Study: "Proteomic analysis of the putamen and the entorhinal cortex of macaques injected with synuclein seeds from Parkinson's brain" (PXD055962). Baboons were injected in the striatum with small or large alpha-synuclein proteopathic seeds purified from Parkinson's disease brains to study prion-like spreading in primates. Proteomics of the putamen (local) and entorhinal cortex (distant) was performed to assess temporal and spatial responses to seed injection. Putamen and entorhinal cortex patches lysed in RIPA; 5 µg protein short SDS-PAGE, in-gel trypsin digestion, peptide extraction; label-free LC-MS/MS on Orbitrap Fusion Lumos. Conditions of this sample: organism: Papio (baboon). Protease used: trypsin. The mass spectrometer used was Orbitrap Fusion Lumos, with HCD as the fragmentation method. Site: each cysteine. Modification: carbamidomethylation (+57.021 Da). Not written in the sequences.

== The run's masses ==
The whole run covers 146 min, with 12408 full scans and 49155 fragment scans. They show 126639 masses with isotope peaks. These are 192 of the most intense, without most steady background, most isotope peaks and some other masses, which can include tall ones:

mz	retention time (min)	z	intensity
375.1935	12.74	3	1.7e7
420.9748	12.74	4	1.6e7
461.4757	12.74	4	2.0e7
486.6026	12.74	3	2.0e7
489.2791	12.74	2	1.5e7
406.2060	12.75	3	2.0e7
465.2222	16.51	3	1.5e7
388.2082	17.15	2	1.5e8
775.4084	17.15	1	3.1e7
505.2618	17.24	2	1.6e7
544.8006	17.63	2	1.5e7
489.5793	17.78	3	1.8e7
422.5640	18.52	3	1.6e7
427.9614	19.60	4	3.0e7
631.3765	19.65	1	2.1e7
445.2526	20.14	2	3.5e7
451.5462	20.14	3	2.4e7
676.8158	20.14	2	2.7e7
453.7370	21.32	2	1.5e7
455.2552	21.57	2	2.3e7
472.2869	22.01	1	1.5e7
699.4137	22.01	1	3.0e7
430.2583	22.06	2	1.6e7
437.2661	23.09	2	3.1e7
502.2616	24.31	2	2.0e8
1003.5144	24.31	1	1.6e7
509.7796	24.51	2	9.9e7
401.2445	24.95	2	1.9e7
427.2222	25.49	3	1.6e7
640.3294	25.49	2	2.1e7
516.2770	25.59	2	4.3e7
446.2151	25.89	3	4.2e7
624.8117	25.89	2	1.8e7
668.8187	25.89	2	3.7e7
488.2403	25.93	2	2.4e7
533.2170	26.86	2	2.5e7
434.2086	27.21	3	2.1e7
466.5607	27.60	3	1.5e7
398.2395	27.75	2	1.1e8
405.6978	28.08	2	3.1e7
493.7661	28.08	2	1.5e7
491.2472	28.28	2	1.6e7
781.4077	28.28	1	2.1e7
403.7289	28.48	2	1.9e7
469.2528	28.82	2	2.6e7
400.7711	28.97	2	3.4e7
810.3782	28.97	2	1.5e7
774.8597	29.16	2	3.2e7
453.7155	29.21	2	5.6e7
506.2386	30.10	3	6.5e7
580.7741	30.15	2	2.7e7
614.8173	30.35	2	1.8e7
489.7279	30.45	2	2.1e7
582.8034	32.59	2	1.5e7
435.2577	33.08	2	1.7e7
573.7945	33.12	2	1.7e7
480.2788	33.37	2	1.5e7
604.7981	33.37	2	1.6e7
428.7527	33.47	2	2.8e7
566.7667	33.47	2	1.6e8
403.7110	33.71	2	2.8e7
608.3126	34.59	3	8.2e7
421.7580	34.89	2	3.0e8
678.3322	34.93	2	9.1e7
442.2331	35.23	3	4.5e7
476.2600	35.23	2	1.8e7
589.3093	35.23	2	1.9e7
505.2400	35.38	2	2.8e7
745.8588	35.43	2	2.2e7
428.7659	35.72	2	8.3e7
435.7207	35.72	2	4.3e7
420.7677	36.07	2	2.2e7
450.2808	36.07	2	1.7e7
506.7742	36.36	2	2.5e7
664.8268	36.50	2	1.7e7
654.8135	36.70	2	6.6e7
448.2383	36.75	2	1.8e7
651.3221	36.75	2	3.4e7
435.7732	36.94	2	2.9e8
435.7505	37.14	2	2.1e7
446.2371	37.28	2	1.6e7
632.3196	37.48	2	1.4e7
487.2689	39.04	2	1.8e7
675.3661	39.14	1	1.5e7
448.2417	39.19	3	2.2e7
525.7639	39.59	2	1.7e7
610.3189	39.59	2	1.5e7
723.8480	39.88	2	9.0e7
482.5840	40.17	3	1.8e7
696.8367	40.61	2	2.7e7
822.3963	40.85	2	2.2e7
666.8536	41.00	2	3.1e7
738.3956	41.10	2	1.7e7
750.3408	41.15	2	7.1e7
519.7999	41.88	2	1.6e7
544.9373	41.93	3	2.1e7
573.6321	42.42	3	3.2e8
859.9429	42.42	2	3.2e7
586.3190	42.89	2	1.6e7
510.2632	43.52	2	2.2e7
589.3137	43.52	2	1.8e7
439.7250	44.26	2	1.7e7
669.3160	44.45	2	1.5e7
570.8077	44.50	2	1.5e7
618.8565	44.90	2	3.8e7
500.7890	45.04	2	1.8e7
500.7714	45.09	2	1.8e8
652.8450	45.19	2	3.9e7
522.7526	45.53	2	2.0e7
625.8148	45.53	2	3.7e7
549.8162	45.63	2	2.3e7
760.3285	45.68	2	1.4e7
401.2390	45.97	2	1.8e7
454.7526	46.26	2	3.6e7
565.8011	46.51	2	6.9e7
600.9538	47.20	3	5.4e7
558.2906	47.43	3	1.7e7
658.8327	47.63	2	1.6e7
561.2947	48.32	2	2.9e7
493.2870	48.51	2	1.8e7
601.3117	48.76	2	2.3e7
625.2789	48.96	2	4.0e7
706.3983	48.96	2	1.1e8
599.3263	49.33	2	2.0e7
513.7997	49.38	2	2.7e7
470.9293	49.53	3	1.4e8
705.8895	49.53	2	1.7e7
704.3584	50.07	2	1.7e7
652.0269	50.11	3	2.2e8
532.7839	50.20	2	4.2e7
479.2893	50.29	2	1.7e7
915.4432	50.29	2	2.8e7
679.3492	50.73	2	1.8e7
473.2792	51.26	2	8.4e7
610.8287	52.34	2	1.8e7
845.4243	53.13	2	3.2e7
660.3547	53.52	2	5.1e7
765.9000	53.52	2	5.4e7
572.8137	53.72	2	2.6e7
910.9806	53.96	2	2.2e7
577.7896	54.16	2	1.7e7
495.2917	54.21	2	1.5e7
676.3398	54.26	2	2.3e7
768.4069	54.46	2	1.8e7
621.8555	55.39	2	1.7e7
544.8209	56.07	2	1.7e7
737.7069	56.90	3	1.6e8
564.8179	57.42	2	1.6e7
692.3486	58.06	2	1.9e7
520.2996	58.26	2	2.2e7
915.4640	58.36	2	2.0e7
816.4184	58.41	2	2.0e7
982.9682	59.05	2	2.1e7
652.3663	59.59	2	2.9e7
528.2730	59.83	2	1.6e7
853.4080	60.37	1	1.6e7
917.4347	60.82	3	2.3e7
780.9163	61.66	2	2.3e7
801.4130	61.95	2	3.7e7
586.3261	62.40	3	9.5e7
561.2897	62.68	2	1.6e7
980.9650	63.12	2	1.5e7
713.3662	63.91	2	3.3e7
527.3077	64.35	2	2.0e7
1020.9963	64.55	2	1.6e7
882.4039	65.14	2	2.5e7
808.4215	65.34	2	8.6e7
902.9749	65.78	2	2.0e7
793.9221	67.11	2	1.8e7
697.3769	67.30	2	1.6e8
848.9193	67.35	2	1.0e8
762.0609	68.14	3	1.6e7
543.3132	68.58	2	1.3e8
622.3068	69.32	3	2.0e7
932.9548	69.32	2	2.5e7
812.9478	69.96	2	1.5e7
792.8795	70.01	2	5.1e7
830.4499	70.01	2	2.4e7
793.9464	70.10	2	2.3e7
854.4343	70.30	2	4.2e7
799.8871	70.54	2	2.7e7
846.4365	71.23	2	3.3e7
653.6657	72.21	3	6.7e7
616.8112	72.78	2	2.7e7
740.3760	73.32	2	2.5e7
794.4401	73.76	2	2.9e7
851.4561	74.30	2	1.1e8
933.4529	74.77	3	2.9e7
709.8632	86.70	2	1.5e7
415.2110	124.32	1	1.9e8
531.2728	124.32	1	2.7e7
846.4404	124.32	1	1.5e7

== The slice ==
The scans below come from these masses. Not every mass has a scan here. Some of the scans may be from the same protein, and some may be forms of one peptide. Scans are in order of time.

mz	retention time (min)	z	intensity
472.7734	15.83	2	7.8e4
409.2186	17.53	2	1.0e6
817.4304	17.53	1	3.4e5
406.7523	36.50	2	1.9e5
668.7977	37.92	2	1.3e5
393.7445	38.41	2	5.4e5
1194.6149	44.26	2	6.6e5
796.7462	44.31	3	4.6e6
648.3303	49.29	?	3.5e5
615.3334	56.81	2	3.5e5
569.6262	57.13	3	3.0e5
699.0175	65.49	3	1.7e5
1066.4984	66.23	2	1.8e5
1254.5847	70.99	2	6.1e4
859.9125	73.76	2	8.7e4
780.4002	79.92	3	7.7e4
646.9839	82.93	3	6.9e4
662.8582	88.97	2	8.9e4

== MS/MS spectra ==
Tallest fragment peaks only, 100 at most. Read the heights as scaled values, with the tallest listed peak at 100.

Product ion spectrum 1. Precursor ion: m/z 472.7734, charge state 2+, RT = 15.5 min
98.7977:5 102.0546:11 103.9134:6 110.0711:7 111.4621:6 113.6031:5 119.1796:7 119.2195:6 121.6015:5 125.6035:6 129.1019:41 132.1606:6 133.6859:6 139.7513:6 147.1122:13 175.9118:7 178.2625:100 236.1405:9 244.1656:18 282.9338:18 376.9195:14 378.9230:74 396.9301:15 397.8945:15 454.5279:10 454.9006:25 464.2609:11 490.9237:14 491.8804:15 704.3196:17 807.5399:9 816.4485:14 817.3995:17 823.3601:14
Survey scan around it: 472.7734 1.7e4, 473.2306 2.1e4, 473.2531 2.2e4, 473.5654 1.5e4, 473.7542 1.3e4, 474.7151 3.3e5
Possible sequences: unassigned

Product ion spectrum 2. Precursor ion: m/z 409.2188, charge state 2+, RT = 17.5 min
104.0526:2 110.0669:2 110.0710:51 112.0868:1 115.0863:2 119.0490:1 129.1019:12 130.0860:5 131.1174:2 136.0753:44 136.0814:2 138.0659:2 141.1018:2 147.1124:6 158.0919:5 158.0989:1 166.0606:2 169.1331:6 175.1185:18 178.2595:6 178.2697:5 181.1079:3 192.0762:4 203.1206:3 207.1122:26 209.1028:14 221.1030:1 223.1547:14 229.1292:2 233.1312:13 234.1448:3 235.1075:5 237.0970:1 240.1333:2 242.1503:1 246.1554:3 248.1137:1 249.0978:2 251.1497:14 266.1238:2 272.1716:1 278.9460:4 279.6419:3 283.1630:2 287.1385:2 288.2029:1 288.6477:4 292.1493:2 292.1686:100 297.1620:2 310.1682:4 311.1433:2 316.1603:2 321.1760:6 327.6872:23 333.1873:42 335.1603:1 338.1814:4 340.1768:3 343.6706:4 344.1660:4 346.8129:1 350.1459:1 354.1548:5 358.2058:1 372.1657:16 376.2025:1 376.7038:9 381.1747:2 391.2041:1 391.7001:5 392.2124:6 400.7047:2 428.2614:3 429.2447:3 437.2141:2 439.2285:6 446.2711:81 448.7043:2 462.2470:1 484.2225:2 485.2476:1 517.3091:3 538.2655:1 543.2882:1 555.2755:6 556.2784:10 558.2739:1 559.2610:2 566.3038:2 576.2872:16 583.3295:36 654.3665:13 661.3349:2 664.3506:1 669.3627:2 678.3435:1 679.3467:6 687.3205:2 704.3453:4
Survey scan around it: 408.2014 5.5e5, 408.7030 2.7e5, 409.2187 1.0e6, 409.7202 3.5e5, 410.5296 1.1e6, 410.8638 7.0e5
Possible sequences:
- YAHLSAR (high)
Identified fragments: 110.0710 is H immonium, 112.0868 is R-NH3 immonium, 136.0753 is Y immonium, 158.0919 is y1-NH3, 175.1185 is y1, 181.1079 is internal AH-CO, 207.1122 is a2, 209.1028 is internal AH, 223.1547 is internal HL-CO, 229.1292 is y2-NH3, 235.1075 is b2, 246.1554 is y2, 251.1497 is internal HL, 283.1630 is y5-H2O²⁺, 292.1686 is y5²⁺, 316.1603 is y3-NH3, 327.6872 is y6²⁺, 333.1873 is y3, 338.1814 is internal HLS, 354.1548 is b3-H2O, 372.1657 is b3, 400.7047 is precursor-NH3²⁺, 428.2614 is y4-H2O, 429.2447 is y4-NH3, 446.2711 is y4, 485.2476 is b4, 566.3038 is y5-NH3, 583.3295 is y5, 654.3665 is y6

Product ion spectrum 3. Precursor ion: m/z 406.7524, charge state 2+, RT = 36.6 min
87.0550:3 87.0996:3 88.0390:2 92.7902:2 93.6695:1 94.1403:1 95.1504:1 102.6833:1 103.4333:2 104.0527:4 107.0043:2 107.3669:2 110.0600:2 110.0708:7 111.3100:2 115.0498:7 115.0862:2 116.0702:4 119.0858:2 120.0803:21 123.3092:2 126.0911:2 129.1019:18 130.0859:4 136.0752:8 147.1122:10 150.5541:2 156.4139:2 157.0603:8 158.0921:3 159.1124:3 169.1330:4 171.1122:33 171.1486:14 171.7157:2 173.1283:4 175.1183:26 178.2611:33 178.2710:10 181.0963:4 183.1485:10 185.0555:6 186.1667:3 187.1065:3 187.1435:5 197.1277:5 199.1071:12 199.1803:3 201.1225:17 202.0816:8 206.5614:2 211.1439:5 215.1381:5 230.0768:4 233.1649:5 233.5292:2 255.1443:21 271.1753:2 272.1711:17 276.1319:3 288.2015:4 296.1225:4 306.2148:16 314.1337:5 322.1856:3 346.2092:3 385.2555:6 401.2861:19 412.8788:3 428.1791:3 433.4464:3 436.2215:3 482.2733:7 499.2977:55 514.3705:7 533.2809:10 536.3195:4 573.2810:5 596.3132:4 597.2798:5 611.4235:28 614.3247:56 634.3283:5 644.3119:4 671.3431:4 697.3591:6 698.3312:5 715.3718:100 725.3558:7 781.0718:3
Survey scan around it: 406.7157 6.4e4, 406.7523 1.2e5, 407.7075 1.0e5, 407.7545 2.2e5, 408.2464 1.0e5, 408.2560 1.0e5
Possible sequences:
- SNPILLR (very high)
Identified fragments: 87.0550 is N immonium, 158.0921 is y1-NH3, 175.1183 is y1, 185.0555 is b2-NH3, 202.0816 is b2, 271.1753 is y2-NH3, 288.2015 is y2, 306.2148 is y5²⁺, 401.2861 is y3, 514.3705 is y4, 611.4235 is y5

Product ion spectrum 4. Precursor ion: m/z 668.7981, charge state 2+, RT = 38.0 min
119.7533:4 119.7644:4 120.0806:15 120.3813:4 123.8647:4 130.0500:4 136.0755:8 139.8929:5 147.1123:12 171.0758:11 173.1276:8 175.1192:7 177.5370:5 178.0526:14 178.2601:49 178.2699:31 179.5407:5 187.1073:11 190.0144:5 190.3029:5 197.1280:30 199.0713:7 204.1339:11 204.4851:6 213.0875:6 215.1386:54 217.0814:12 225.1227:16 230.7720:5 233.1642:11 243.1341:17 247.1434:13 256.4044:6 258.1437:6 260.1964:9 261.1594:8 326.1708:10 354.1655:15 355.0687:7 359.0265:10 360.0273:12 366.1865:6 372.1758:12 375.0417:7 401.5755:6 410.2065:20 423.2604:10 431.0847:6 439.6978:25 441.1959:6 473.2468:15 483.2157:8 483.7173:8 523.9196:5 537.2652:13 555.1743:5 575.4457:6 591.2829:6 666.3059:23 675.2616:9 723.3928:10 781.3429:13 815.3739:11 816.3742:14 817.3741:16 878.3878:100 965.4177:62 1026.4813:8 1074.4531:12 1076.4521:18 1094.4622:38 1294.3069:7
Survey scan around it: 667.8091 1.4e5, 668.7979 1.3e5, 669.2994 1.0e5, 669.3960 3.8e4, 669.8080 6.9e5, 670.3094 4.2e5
Possible sequences:
- ELESPDEGFEGK (very high)
Identified fragments: 120.0806 is F immonium, 147.1123 is y1, 187.1073 is y2-NH3, 199.0713 is internal ES-H2O, 204.1339 is y2, 213.0875 is internal PD, 215.1386 is a2, 217.0814 is internal ES, 225.1227 is b2-H2O, 243.1341 is b2, 354.1655 is b3-H2O, 372.1758 is b3, 439.6978 is y8²⁺, 441.1959 is b4-H2O, 483.2157 is y9²⁺, 483.7173 is y9²⁺+i, 537.2652 is y5, 666.3059 is y6, 675.2616 is internal PDEGFE, 781.3429 is y7, 878.3878 is y8, 965.4177 is y9, 1076.4521 is y10-H2O, 1094.4622 is y10

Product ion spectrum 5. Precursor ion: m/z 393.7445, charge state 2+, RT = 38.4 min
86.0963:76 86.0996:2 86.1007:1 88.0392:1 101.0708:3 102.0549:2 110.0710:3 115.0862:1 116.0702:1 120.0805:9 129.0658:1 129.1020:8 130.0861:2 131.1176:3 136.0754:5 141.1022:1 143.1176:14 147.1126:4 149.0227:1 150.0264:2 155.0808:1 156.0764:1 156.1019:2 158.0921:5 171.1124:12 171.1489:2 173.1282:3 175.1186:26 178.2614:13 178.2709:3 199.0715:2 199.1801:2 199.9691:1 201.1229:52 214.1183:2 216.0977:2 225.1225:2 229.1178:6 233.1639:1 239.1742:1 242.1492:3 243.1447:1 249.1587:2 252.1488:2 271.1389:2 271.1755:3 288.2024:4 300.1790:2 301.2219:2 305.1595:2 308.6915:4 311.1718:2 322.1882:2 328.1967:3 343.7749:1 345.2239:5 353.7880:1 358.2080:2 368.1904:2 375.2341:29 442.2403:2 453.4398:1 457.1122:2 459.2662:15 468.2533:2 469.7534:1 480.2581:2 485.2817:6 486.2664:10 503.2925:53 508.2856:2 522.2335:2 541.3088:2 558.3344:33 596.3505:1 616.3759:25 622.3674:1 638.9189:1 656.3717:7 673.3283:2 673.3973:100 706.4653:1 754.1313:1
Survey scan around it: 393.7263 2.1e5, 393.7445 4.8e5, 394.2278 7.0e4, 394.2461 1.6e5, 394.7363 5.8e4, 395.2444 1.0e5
Possible sequences:
- LGLQSLR (high)
Identified fragments: 86.0963 is L/I immonium, 101.0708 is Q immonium, 143.1176 is a2, 158.0921 is y1-NH3, 171.1124 is b2, 173.1282 is internal SL-CO, 175.1186 is y1, 201.1229 is internal SL, 216.0977 is internal QS, 242.1492 is internal LQ, 243.1447 is y4-H2O²⁺, 252.1488 is y4²⁺, 271.1755 is y2-NH3, 288.2024 is y2, 300.1790 is y5-NH3²⁺, 308.6915 is y5²⁺, 328.1967 is y6-H2O²⁺, 358.2080 is y3-NH3, 375.2341 is y3, 485.2817 is y4-H2O, 486.2664 is y4-NH3, 503.2925 is y4, 616.3759 is y5, 656.3717 is y6-NH3, 673.3973 is y6

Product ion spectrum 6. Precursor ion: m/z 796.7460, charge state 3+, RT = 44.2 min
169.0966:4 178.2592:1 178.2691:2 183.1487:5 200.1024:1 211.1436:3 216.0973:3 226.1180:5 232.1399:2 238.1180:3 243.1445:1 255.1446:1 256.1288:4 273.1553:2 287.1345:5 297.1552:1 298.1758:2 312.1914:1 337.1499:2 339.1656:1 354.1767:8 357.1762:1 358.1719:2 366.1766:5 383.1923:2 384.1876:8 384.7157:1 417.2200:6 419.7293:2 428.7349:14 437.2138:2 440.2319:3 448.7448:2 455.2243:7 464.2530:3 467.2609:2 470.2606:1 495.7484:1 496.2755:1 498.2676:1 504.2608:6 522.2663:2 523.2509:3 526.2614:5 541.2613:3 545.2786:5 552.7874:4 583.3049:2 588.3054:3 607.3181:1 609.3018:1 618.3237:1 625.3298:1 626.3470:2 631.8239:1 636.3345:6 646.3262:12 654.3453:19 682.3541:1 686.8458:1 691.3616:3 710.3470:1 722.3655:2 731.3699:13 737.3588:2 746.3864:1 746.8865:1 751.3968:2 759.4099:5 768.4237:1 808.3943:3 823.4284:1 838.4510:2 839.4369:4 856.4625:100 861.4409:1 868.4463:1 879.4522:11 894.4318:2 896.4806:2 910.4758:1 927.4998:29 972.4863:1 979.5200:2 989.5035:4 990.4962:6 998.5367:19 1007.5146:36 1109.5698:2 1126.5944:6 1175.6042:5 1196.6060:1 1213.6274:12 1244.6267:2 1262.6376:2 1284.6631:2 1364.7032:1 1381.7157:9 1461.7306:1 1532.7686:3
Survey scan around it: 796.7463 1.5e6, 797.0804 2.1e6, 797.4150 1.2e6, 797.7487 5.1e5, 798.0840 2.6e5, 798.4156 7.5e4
Possible sequences:
- LPSPTSAPQQPASQAAPLTQGQGR (high)
- PLSPTSAPQQPASQAAPLTQGQGR (very low)
The order of two neighbouring residues is in doubt.
Identified fragments under the best match: 169.0966 is internal AP, 183.1487 is a2, 200.1024 is internal QA, 211.1436 is b2, 216.0973 is internal SQ, 226.1180 is internal PQ, 232.1399 is y2, 238.1180 is internal SAP-H2O, 256.1288 is internal SAP, 287.1345 is internal ASQ, 297.1552 is internal APQ, 298.1758 is b3, 312.1914 is internal PLT, 354.1767 is internal PQQ, 357.1762 is internal PTSA, 358.1719 is internal ASQA, 383.1923 is internal PSPT, 384.1876 is internal SAPQ, 417.2200 is y4, 419.7293 is y8-H2O²⁺, 428.7349 is y8²⁺, 455.2243 is internal PASQA, 464.2530 is y9²⁺, 496.2755 is b5, 522.2663 is internal PQQPA, 526.2614 is internal PASQAA, 541.2613 is internal PSPTSA, 545.2786 is y5, 583.3049 is b6, 607.3181 is y12²⁺, 609.3018 is internal PQQPAS, 625.3298 is internal PLTQGQ, 626.3470 is a7, 636.3345 is b7-H2O, 646.3262 is y6, 654.3453 is b7, 682.3541 is y14-H2O²⁺, 691.3616 is y14²⁺, 746.3864 is y15-H2O²⁺, 746.8865 is y15-H2O²⁺+i, 751.3968 is b8, 759.4099 is y7, 838.4510 is y8-H2O, 839.4369 is y8-NH3, 856.4625 is y8, 861.4409 is b9-H2O, 879.4522 is b9, 910.4758 is y9-NH3, 927.4998 is y9, 979.5200 is a10, 989.5035 is b10-H2O, 990.4962 is b10-NH3, 998.5367 is y10, 1007.5146 is b10, 1109.5698 is y11-NH3, 1126.5944 is y11, 1175.6042 is b12, 1196.6060 is y12-NH3, 1213.6274 is y12, 1244.6267 is b13-H2O, 1262.6376 is b13, 1284.6631 is y13, 1381.7157 is y14, 1461.7306 is b15, 1532.7686 is b16

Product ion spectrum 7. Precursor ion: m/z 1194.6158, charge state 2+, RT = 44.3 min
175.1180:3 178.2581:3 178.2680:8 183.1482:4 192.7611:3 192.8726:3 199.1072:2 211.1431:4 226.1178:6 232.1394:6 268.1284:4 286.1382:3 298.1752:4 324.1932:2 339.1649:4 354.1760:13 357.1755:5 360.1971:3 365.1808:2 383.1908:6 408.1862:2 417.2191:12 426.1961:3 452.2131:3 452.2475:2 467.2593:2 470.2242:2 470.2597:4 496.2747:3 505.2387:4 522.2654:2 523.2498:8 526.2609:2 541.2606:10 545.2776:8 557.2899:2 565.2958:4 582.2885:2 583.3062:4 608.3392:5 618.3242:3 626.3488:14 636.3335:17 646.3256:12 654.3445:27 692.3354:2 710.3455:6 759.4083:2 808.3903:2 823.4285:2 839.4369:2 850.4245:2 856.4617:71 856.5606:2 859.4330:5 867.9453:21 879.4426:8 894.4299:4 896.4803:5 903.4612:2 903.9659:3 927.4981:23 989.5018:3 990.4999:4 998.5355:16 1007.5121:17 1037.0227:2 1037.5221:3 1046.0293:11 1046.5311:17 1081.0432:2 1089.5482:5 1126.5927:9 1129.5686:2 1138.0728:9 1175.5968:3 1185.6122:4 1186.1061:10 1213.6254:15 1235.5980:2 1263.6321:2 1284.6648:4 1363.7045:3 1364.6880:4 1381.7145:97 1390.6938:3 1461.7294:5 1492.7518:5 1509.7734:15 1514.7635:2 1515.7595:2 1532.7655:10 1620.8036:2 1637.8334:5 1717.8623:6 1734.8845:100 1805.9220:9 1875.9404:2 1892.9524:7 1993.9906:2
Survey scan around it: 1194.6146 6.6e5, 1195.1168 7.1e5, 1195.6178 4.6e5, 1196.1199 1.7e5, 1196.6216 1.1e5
Same neutral mass as scan 6, in a different charge state and at about the same time. The peaks in common include scan 6's y7, y8, y9, y10, y11, y12, y13 and y14.
Possible sequences:
- LPSPTSAPQQPASQAAPLTQGQGR (very high)
Identified fragments: 175.1180 is y1, 183.1482 is a2, 199.1072 is internal PT, 211.1431 is b2, 226.1178 is internal PQ, 232.1394 is y2, 268.1284 is internal SPT-H2O, 286.1382 is internal SPT, 298.1752 is b3, 354.1760 is internal PQQ, 357.1755 is internal PTSA, 360.1971 is y3, 383.1908 is internal PSPT, 417.2191 is y4, 470.2242 is internal PSPTS, 496.2747 is b5, 522.2654 is internal PQQPA, 526.2609 is internal PASQAA, 541.2606 is internal PSPTSA, 545.2776 is y5, 565.2958 is b6-H2O, 582.2885 is internal PTSAPQ, 583.3062 is b6, 626.3488 is a7, 636.3335 is b7-H2O, 646.3256 is y6, 654.3445 is b7, 759.4083 is y7, 839.4369 is y8-NH3, 856.4617 is y8, 859.4330 is y17-NH3²⁺, 867.9453 is y17²⁺, 903.4612 is y18²⁺, 903.9659 is y18²⁺+i, 927.4981 is y9, 989.5018 is b10-H2O, 990.4999 is b10-H2O+i, 998.5355 is y10, 1007.5121 is b10, 1037.0227 is y21-H2O²⁺, 1037.5221 is y21-NH3²⁺, 1046.0293 is y21²⁺, 1046.5311 is y21²⁺+i, 1089.5482 is y22²⁺, 1126.5927 is y11, 1129.5686 is y23-NH3²⁺, 1138.0728 is y23²⁺, 1175.5968 is b12, 1185.6122 is precursor-H2O²⁺, 1186.1061 is precursor-NH3²⁺, 1213.6254 is y12, 1284.6648 is y13, 1363.7045 is y14-H2O, 1364.6880 is y14-NH3, 1381.7145 is y14, 1390.6938 is b14, 1461.7294 is b15, 1492.7518 is y15-NH3, 1509.7734 is y15, 1514.7635 is b16-H2O, 1515.7595 is b16-H2O+i, 1532.7655 is b16, 1620.8036 is y16-NH3, 1637.8334 is y16, 1717.8623 is y17-NH3, 1734.8845 is y17, 1805.9220 is y18, 1875.9404 is y19-NH3, 1892.9524 is y19, 1993.9906 is y20

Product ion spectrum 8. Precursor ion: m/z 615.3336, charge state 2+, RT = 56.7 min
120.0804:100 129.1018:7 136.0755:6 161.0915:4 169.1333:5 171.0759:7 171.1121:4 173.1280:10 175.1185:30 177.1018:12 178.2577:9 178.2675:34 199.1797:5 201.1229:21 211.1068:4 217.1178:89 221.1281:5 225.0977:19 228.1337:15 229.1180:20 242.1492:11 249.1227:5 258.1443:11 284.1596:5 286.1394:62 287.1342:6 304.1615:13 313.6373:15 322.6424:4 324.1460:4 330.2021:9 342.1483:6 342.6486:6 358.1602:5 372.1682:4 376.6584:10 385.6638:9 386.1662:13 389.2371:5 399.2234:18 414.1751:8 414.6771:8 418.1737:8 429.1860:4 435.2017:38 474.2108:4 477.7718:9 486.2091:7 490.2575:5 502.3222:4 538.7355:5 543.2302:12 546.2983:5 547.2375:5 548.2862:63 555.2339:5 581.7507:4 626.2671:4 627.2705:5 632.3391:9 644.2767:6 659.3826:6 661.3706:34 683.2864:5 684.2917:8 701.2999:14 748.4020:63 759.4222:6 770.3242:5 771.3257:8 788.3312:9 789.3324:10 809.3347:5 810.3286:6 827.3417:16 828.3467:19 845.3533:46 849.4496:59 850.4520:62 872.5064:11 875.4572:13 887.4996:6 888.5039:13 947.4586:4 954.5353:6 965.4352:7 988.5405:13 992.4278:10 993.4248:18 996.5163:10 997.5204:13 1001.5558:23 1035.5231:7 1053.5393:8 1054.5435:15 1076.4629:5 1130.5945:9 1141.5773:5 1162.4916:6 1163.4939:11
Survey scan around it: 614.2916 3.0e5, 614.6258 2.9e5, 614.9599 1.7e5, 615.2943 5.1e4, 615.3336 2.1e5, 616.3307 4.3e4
Possible sequences:
- VEELQELLEK (high)
Identified fragments: 129.1018 is y1-H2O, 201.1229 is a2, 211.1068 is b2-H2O, 229.1180 is b2, 258.1443 is y2-H2O, 358.1602 is b3, 389.2371 is y3, 502.3222 is y4, 759.4222 is y6, 872.5064 is y7, 1001.5558 is y8, 1130.5945 is y9

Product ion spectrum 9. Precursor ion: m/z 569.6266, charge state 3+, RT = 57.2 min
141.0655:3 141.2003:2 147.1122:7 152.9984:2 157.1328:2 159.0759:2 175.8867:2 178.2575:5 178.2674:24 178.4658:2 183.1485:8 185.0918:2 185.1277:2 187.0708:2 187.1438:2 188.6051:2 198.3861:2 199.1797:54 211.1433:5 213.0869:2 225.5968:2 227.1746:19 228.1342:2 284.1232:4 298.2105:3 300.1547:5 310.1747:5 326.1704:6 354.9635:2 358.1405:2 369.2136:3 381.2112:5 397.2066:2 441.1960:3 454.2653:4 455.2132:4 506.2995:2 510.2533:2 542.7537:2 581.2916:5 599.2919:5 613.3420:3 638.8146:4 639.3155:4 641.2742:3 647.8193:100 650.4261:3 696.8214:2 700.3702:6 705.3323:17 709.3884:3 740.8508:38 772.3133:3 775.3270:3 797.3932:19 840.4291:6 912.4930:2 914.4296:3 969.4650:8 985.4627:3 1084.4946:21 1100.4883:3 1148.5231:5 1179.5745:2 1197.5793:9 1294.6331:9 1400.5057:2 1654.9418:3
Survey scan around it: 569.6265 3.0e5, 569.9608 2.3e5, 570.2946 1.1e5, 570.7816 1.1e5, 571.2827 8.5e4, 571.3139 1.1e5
Possible sequences:
- ILADPLDEMKAEAYK (very high)
Identified fragments: 147.1122 is y1, 157.1328 is internal LA-CO, 159.0759 is internal AD-CO, 183.1485 is internal PL-CO, 185.0918 is internal DP-CO, 185.1277 is internal LA, 187.0708 is internal AD, 199.1797 is a2, 211.1433 is internal PL, 213.0869 is internal DP, 227.1746 is b2, 284.1232 is internal ADP, 298.2105 is b3, 300.1547 is internal LAD, 310.1747 is y2, 326.1704 is internal DPL, 381.2112 is y3, 397.2066 is internal LADP, 441.1960 is internal DPLD, 455.2132 is internal PLDE, 510.2533 is y4, 542.7537 is y9²⁺, 581.2916 is y5, 599.2919 is y10²⁺, 638.8146 is y11-H2O²⁺, 639.3155 is y11-H2O²⁺+i, 647.8193 is y11²⁺, 696.8214 is y12-NH3²⁺, 705.3323 is y12²⁺, 709.3884 is y6, 740.8508 is y13²⁺, 797.3932 is y14²⁺, 840.4291 is y7, 969.4650 is y8, 1084.4946 is y9, 1179.5745 is y10-H2O, 1197.5793 is y10, 1294.6331 is y11

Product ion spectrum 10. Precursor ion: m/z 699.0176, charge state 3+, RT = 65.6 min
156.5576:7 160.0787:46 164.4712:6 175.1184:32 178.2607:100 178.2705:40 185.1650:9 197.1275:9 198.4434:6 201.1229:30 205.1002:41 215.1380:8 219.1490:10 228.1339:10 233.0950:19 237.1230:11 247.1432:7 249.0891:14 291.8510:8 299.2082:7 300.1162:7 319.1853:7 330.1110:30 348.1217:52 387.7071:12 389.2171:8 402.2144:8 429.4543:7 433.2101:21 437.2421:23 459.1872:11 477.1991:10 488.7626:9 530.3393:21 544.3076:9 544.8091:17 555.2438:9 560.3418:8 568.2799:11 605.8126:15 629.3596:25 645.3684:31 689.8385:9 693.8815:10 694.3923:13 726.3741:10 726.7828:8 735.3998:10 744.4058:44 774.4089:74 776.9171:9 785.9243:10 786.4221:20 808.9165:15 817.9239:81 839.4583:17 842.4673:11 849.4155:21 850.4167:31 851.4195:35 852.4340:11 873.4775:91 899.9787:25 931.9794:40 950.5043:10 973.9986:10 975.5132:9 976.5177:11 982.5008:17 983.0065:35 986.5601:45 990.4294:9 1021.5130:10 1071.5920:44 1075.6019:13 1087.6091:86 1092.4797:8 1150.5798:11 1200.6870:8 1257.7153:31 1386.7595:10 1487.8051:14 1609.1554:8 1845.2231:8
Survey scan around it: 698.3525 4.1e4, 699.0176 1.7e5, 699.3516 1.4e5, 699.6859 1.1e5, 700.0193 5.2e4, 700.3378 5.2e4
Possible sequences:
- MTDIM[Oxidation]TEGITIVEDINKR (very high)
Identified fragments: 175.1184 is y1, 197.1275 is internal IT-H2O, 205.1002 is a2, 215.1380 is internal IT, 228.1339 is internal IN, 233.0950 is b2, 249.0891 is internal M[Oxidation]T, 330.1110 is b3-H2O, 348.1217 is b3, 387.7071 is y6²⁺, 437.2421 is y7²⁺, 477.1991 is internal TDIM[Oxidation], 530.3393 is y4, 544.3076 is y9²⁺, 629.3596 is y11²⁺, 645.3684 is y5, 693.8815 is y12²⁺, 735.3998 is y13-H2O²⁺, 744.4058 is y13²⁺, 774.4089 is y6, 785.9243 is y14-CH4SO²⁺, 786.4221 is y14-CH4SO²⁺+i, 808.9165 is y14-H2O²⁺, 817.9239 is y14²⁺, 873.4775 is y7, 899.9787 is y16-CH4SO²⁺, 931.9794 is y16²⁺, 950.5043 is y17-CH4SO²⁺, 982.5008 is y17²⁺, 983.0065 is y17²⁺+i, 986.5601 is y8, 990.4294 is b9-H2O, 1087.6091 is y9, 1200.6870 is y10, 1257.7153 is y11, 1386.7595 is y12, 1487.8051 is y13

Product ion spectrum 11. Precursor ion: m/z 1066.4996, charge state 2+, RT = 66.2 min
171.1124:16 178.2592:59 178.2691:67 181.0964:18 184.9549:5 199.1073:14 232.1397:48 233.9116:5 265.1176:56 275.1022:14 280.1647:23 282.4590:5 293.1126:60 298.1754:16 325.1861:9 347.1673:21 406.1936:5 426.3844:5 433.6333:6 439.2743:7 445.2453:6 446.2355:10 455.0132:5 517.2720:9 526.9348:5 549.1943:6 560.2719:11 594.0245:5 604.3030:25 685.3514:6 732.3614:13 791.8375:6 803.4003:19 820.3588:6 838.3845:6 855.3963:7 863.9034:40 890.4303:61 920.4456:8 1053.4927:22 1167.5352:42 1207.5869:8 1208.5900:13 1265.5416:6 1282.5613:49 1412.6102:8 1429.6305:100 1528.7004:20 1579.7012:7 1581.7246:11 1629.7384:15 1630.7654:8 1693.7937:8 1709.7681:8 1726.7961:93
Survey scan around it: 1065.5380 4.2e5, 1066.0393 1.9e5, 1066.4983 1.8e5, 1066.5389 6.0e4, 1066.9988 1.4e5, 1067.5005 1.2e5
Possible sequences:
- EYIPTVFDNYSAQSAVDGR (very high)
Identified fragments: 171.1124 is internal AV, 181.0964 is internal PT-H2O, 199.1073 is internal PT, 232.1397 is y2, 265.1176 is a2, 275.1022 is b2-H2O, 280.1647 is internal PTV-H2O, 293.1126 is b2, 298.1754 is internal PTV, 347.1673 is y3, 406.1936 is b3, 445.2453 is internal PTVF, 446.2355 is y4, 517.2720 is y5, 560.2719 is internal PTVFD, 685.3514 is b6-H2O, 732.3614 is y7, 803.4003 is y8, 855.3963 is y16-NH3²⁺, 863.9034 is y16²⁺, 890.4303 is y9, 920.4456 is y17²⁺, 1053.4927 is y10, 1167.5352 is y11, 1265.5416 is y12-NH3, 1282.5613 is y12, 1412.6102 is y13-NH3, 1429.6305 is y13, 1528.7004 is b13, 1629.7384 is y15, 1709.7681 is y16-NH3, 1726.7961 is y16

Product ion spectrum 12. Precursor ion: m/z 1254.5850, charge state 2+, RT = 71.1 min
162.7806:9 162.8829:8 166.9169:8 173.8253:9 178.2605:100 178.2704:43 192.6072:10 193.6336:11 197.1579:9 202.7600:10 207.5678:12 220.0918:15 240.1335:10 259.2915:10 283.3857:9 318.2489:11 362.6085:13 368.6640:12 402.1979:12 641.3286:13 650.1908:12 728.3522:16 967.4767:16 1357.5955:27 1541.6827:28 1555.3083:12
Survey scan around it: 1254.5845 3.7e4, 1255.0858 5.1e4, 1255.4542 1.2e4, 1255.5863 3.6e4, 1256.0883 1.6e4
Possible sequences:
- SSGVAPAASPAAPSPGSSGGGGFFSSLSN (low)
Identified fragments: 220.0918 is y2, 240.1335 is internal APA, 402.1979 is b5, 641.3286 is b8, 728.3522 is b9, 967.4767 is b12, 1357.5955 is y15, 1541.6827 is y17

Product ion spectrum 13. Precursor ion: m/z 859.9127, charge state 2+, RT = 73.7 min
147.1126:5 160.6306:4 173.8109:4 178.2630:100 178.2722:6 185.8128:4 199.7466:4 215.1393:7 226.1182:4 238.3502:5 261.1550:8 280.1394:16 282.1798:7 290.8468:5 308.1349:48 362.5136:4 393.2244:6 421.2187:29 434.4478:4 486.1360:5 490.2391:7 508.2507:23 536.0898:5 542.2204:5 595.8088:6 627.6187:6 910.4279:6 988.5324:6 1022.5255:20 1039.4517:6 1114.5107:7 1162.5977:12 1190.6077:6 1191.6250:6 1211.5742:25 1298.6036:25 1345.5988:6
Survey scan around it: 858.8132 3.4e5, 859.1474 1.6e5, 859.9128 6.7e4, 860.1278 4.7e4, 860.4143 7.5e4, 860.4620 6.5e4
Possible sequences:
- [Acetyl]-AGHLSPGFFMEELNK (very high)
Identified fragments: 147.1126 is y1, 261.1550 is y2, 280.1394 is a3, 308.1349 is b3, 393.2244 is a4, 421.2187 is b4, 490.2391 is b5-H2O, 508.2507 is b5, 910.4279 is y7, 1211.5742 is y10, 1298.6036 is y11
Likely interfering peptide: AVDHINSTIAPALISSGLSVVEQEK/3 at m/z 860.13, with 988.5324 is y9, 1022.5255 is b10, 1162.5977 is y11, 1190.6077 is b12

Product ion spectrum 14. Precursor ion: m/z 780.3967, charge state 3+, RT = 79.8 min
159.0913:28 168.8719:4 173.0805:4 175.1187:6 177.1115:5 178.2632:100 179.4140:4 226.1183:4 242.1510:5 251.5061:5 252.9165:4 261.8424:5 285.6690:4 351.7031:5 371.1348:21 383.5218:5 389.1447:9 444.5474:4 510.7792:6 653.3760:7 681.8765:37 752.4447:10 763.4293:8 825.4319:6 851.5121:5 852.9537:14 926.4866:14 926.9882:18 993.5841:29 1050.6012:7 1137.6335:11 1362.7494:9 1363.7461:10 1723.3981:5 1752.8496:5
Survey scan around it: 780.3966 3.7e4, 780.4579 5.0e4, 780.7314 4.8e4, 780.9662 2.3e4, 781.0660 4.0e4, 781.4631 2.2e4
Possible sequences:
- DSWVFGGIDPQSGAAVVHEIVR (very high)
Identified fragments: 159.0913 is W immonium, 175.1187 is y1, 226.1183 is internal PQ, 242.1510 is internal AAV, 371.1348 is b3-H2O, 389.1447 is b3, 653.3760 is y5, 681.8765 is y13²⁺, 752.4447 is y6, 851.5121 is y7, 852.9537 is y17²⁺, 926.4866 is y18²⁺, 926.9882 is y18²⁺+i, 993.5841 is y9, 1050.6012 is y10, 1137.6335 is y11, 1362.7494 is y13, 1363.7461 is y13+i

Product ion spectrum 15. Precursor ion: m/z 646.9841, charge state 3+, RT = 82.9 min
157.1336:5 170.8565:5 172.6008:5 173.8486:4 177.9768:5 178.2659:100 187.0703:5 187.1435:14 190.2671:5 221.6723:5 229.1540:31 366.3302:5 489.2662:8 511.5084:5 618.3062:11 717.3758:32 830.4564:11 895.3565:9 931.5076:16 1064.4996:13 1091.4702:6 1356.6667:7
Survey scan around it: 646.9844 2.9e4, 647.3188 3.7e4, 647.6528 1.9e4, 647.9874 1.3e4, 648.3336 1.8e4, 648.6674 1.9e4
Possible sequences:
- M[Oxidation]TDIMTEGITIVEDINK (low)
- MTDIM[Oxidation]TEGITIVEDINK (low)
Same sequence; the site is what is uncertain.
Identified fragments under the best match: 489.2662 is y4, 618.3062 is y5, 717.3758 is y6, 830.4564 is y7, 895.3565 is b8, 931.5076 is y8, 1091.4702 is b10-H2O

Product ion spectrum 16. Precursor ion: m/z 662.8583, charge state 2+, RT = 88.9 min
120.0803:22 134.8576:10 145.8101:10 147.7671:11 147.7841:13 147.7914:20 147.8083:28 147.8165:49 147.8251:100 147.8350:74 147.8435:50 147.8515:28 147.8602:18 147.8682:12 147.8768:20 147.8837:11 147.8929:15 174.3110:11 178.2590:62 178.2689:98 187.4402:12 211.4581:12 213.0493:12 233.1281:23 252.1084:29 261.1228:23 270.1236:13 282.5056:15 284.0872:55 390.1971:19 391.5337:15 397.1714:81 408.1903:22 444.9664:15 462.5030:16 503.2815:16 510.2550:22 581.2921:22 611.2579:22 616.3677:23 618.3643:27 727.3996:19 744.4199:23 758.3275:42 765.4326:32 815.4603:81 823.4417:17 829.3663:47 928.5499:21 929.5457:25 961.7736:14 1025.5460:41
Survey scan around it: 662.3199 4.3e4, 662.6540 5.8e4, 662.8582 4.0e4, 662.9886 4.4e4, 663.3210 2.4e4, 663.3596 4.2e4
Possible sequences:
- DN[Ammonia-loss]ALLAQLIQDK (moderate)
Identified fragments: 213.0493 is b2, 284.0872 is b3, 390.1971 is y3, 397.1714 is b4, 503.2815 is y4, 510.2550 is b5, 581.2921 is b6, 616.3677 is y5, 727.3996 is y6-NH3, 744.4199 is y6, 815.4603 is y7, 928.5499 is y8, 929.5457 is y8+i

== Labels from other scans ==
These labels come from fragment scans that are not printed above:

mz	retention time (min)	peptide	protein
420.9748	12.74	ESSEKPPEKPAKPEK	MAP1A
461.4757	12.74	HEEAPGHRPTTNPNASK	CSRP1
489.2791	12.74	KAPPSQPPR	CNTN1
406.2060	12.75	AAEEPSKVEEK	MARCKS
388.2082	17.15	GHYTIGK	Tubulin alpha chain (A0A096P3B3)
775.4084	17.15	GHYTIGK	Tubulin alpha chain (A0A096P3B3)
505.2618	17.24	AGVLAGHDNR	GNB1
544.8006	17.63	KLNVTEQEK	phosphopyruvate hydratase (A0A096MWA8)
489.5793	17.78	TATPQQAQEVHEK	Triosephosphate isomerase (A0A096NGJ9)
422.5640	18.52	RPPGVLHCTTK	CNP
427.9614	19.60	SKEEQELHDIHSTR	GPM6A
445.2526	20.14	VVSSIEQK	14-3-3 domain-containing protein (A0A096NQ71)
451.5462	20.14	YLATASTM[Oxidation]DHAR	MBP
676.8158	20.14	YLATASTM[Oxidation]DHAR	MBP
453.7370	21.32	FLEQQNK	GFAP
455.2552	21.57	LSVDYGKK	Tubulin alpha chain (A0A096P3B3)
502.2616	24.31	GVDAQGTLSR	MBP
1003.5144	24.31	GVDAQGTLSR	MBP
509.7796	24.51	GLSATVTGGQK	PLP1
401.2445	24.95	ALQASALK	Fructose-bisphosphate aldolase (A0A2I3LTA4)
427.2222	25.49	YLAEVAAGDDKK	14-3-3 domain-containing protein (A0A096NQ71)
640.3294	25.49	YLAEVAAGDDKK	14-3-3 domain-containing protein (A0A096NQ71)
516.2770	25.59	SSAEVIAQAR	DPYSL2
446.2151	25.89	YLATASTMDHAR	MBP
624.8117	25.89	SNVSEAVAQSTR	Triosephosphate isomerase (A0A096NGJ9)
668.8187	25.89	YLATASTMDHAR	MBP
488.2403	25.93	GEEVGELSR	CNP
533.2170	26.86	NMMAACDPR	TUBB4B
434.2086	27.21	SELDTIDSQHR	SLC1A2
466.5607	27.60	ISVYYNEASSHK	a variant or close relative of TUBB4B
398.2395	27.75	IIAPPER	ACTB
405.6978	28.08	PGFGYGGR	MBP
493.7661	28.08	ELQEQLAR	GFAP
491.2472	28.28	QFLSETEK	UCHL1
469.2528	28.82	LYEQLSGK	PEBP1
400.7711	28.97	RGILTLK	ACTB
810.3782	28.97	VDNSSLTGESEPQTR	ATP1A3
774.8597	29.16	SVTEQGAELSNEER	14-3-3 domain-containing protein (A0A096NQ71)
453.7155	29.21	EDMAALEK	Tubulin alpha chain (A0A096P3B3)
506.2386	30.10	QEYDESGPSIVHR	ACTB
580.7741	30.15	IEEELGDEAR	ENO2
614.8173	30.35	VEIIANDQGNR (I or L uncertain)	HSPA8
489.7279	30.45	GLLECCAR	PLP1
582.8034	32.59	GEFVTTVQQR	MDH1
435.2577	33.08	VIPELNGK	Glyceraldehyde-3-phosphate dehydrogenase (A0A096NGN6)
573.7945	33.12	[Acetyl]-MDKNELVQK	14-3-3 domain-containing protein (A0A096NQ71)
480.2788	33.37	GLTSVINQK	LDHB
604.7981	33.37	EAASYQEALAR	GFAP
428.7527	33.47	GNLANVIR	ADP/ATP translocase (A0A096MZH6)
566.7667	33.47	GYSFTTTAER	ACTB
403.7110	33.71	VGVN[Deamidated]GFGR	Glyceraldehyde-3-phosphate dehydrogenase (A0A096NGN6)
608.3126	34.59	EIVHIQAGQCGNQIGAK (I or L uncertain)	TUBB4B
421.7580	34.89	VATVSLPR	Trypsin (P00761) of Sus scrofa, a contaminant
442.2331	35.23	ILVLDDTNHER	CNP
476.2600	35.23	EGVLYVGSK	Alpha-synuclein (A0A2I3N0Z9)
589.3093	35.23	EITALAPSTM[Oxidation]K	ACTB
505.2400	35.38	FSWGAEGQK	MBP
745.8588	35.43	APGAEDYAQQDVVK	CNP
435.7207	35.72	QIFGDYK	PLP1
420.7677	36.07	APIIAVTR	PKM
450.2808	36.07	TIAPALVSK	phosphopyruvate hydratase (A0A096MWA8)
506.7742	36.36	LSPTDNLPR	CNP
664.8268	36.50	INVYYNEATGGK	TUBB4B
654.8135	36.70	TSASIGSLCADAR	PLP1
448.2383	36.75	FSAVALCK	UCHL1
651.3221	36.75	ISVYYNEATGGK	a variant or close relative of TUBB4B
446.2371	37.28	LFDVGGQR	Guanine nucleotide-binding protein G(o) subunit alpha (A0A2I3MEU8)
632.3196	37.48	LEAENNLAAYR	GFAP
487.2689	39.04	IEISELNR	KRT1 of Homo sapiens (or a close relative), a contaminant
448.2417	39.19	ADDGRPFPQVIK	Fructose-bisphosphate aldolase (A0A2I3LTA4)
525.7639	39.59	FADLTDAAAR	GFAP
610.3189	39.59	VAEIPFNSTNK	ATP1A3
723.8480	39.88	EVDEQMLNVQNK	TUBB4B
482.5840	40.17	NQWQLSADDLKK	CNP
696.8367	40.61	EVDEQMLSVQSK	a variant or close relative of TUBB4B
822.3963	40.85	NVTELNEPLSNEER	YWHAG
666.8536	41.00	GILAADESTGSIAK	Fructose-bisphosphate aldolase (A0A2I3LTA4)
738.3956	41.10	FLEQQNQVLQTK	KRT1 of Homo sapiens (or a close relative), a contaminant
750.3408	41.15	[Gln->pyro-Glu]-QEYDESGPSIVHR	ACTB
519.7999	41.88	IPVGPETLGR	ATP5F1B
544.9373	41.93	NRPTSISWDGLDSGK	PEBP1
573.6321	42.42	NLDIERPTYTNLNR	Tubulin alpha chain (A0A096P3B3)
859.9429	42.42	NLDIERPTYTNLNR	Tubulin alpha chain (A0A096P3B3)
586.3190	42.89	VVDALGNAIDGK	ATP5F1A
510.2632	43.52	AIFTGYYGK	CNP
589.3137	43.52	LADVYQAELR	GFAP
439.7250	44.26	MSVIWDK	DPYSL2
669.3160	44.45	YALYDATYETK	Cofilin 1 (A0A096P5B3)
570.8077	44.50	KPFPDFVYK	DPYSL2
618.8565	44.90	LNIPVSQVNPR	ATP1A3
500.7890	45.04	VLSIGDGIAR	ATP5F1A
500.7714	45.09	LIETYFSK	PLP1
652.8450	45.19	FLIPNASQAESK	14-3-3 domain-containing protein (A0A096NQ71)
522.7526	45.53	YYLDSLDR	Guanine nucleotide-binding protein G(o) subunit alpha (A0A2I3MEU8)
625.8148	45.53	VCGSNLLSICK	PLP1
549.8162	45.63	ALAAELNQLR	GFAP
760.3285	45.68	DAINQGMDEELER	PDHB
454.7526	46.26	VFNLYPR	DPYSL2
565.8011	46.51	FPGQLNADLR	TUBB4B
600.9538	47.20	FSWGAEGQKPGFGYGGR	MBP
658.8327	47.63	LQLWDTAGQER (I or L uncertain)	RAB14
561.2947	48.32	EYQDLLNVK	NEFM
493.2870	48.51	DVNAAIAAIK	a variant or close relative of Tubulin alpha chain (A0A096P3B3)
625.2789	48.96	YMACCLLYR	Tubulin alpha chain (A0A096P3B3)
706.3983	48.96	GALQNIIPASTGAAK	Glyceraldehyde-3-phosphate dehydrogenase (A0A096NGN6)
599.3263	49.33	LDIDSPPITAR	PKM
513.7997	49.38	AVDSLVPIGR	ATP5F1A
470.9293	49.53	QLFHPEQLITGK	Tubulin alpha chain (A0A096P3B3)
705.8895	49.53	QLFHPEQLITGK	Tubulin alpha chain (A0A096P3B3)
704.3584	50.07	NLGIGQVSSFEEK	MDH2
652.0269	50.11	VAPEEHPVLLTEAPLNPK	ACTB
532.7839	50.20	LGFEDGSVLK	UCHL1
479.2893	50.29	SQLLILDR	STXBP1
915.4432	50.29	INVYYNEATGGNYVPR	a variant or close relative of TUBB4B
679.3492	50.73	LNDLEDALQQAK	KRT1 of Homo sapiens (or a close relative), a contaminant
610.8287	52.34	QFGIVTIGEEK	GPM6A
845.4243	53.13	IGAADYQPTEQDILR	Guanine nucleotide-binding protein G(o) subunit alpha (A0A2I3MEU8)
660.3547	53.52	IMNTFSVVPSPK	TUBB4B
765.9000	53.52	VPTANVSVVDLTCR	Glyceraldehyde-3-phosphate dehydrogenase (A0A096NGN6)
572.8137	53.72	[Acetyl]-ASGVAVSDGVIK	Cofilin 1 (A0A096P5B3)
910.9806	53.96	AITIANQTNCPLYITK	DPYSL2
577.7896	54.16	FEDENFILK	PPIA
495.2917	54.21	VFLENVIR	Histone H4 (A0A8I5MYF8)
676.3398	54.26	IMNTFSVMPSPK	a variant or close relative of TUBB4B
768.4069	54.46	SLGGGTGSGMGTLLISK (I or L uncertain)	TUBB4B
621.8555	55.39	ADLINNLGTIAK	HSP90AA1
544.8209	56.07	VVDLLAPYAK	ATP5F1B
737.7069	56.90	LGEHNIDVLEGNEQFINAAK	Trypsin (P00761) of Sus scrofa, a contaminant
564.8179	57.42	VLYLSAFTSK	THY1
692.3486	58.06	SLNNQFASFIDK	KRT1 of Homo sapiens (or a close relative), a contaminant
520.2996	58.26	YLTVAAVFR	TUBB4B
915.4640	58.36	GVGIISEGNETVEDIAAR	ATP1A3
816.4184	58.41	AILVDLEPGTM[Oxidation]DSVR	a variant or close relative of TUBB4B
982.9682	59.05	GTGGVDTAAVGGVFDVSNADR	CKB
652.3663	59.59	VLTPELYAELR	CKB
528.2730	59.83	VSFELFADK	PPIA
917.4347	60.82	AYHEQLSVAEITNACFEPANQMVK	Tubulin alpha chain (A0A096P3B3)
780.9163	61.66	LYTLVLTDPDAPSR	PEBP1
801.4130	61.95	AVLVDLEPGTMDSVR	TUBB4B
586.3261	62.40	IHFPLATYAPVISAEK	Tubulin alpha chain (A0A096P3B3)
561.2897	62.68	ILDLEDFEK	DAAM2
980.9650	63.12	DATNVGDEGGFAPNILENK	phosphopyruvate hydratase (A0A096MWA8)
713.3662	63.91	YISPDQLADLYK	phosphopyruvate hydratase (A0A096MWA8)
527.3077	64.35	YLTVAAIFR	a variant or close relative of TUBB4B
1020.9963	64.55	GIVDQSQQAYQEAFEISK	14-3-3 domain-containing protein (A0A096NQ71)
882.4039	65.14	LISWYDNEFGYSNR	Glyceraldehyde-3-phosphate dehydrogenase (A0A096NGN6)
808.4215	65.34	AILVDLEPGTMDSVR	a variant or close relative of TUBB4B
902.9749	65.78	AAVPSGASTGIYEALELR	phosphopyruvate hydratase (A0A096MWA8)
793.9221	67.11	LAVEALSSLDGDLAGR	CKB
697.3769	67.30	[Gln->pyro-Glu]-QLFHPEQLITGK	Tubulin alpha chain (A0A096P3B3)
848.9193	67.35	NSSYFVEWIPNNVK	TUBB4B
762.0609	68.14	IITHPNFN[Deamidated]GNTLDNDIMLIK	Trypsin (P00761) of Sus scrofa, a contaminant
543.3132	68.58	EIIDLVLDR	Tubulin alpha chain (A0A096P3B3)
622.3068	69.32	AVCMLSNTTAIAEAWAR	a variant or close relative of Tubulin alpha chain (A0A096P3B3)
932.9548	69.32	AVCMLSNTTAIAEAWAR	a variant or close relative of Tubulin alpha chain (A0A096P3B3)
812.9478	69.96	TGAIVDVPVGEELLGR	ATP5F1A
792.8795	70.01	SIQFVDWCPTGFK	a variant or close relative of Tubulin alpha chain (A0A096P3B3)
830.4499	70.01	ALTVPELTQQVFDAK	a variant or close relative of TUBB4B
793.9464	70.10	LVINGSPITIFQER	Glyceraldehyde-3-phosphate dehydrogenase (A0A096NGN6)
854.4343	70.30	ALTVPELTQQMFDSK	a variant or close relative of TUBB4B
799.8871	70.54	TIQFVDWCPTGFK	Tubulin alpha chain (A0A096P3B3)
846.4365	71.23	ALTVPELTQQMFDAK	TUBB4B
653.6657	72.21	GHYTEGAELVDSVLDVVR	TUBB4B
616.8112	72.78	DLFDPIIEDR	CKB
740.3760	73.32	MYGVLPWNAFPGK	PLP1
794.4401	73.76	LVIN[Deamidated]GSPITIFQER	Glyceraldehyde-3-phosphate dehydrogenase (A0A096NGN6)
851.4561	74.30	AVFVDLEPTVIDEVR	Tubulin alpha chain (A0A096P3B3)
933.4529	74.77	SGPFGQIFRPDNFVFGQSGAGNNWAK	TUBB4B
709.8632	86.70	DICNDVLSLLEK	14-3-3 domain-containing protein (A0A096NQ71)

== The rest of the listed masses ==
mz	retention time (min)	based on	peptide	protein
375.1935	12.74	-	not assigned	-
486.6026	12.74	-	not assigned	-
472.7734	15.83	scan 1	not assigned	-
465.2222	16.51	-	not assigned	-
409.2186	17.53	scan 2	YAHLSAR	FSCN1
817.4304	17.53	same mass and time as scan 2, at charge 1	YAHLSAR	FSCN1
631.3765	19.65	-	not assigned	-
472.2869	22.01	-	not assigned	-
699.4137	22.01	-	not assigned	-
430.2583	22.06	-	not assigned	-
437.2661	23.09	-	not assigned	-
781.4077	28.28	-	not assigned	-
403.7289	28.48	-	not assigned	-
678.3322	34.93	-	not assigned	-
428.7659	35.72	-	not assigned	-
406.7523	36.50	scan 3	SNPILLR	FOLH1
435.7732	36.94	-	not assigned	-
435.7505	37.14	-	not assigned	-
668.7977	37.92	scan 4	ELESPDEGFEGK	FOLH1
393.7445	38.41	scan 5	LGLQSLR	a variant or close relative of ARF3
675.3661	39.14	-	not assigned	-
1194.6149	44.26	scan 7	LPSPTSAPQQPASQAAPLTQGQGR	SYN1
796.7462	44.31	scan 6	LPSPTSAPQQPASQAAPLTQGQGR	SYN1
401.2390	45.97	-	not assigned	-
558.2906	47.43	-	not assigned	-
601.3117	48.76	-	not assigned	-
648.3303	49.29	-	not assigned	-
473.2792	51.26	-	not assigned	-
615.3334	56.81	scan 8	VEELQELLEK	PPFIA4
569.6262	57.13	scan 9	ILADPLDEMKAEAYK	RTN1
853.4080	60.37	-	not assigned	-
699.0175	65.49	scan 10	MTDIM[Oxidation]TEGITIVEDINKR	STXBP1
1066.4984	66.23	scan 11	EYIPTVFDNYSAQSAVDGR	RHOG
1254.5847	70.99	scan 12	SSGVAPAASPAAPSPGSSGGGGFFSSLSN (uncertain)	SYN1, if the peptide is right
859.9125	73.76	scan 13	[Acetyl]-AGHLSPGFFMEELNK	EIF2AK2
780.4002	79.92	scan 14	DSWVFGGIDPQSGAAVVHEIVR	FOLH1
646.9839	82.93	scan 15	M[Oxidation]TDIMTEGITIVEDINK (site uncertain)	STXBP1
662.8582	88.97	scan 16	DN[Ammonia-loss]ALLAQLIQDK (uncertain)	STXBP1, if the peptide is right
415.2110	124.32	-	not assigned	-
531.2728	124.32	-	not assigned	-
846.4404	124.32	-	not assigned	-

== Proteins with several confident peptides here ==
- Scans 3, 4 and 14: 3 peptides of glutamate carboxypeptidase II (FOLH1, A0A8I5NYM5, Papio anubis). These scans cover residues 379-400, 480-491 and 656-662 of its 750 residues.
- Scans 10 and 15: 2 peptides of Syntaxin-binding protein 1 (STXBP1, A0A2I3MJQ0, Papio anubis). These scans cover residues 47-64 of its 594 residues. Scan 16 may belong here too.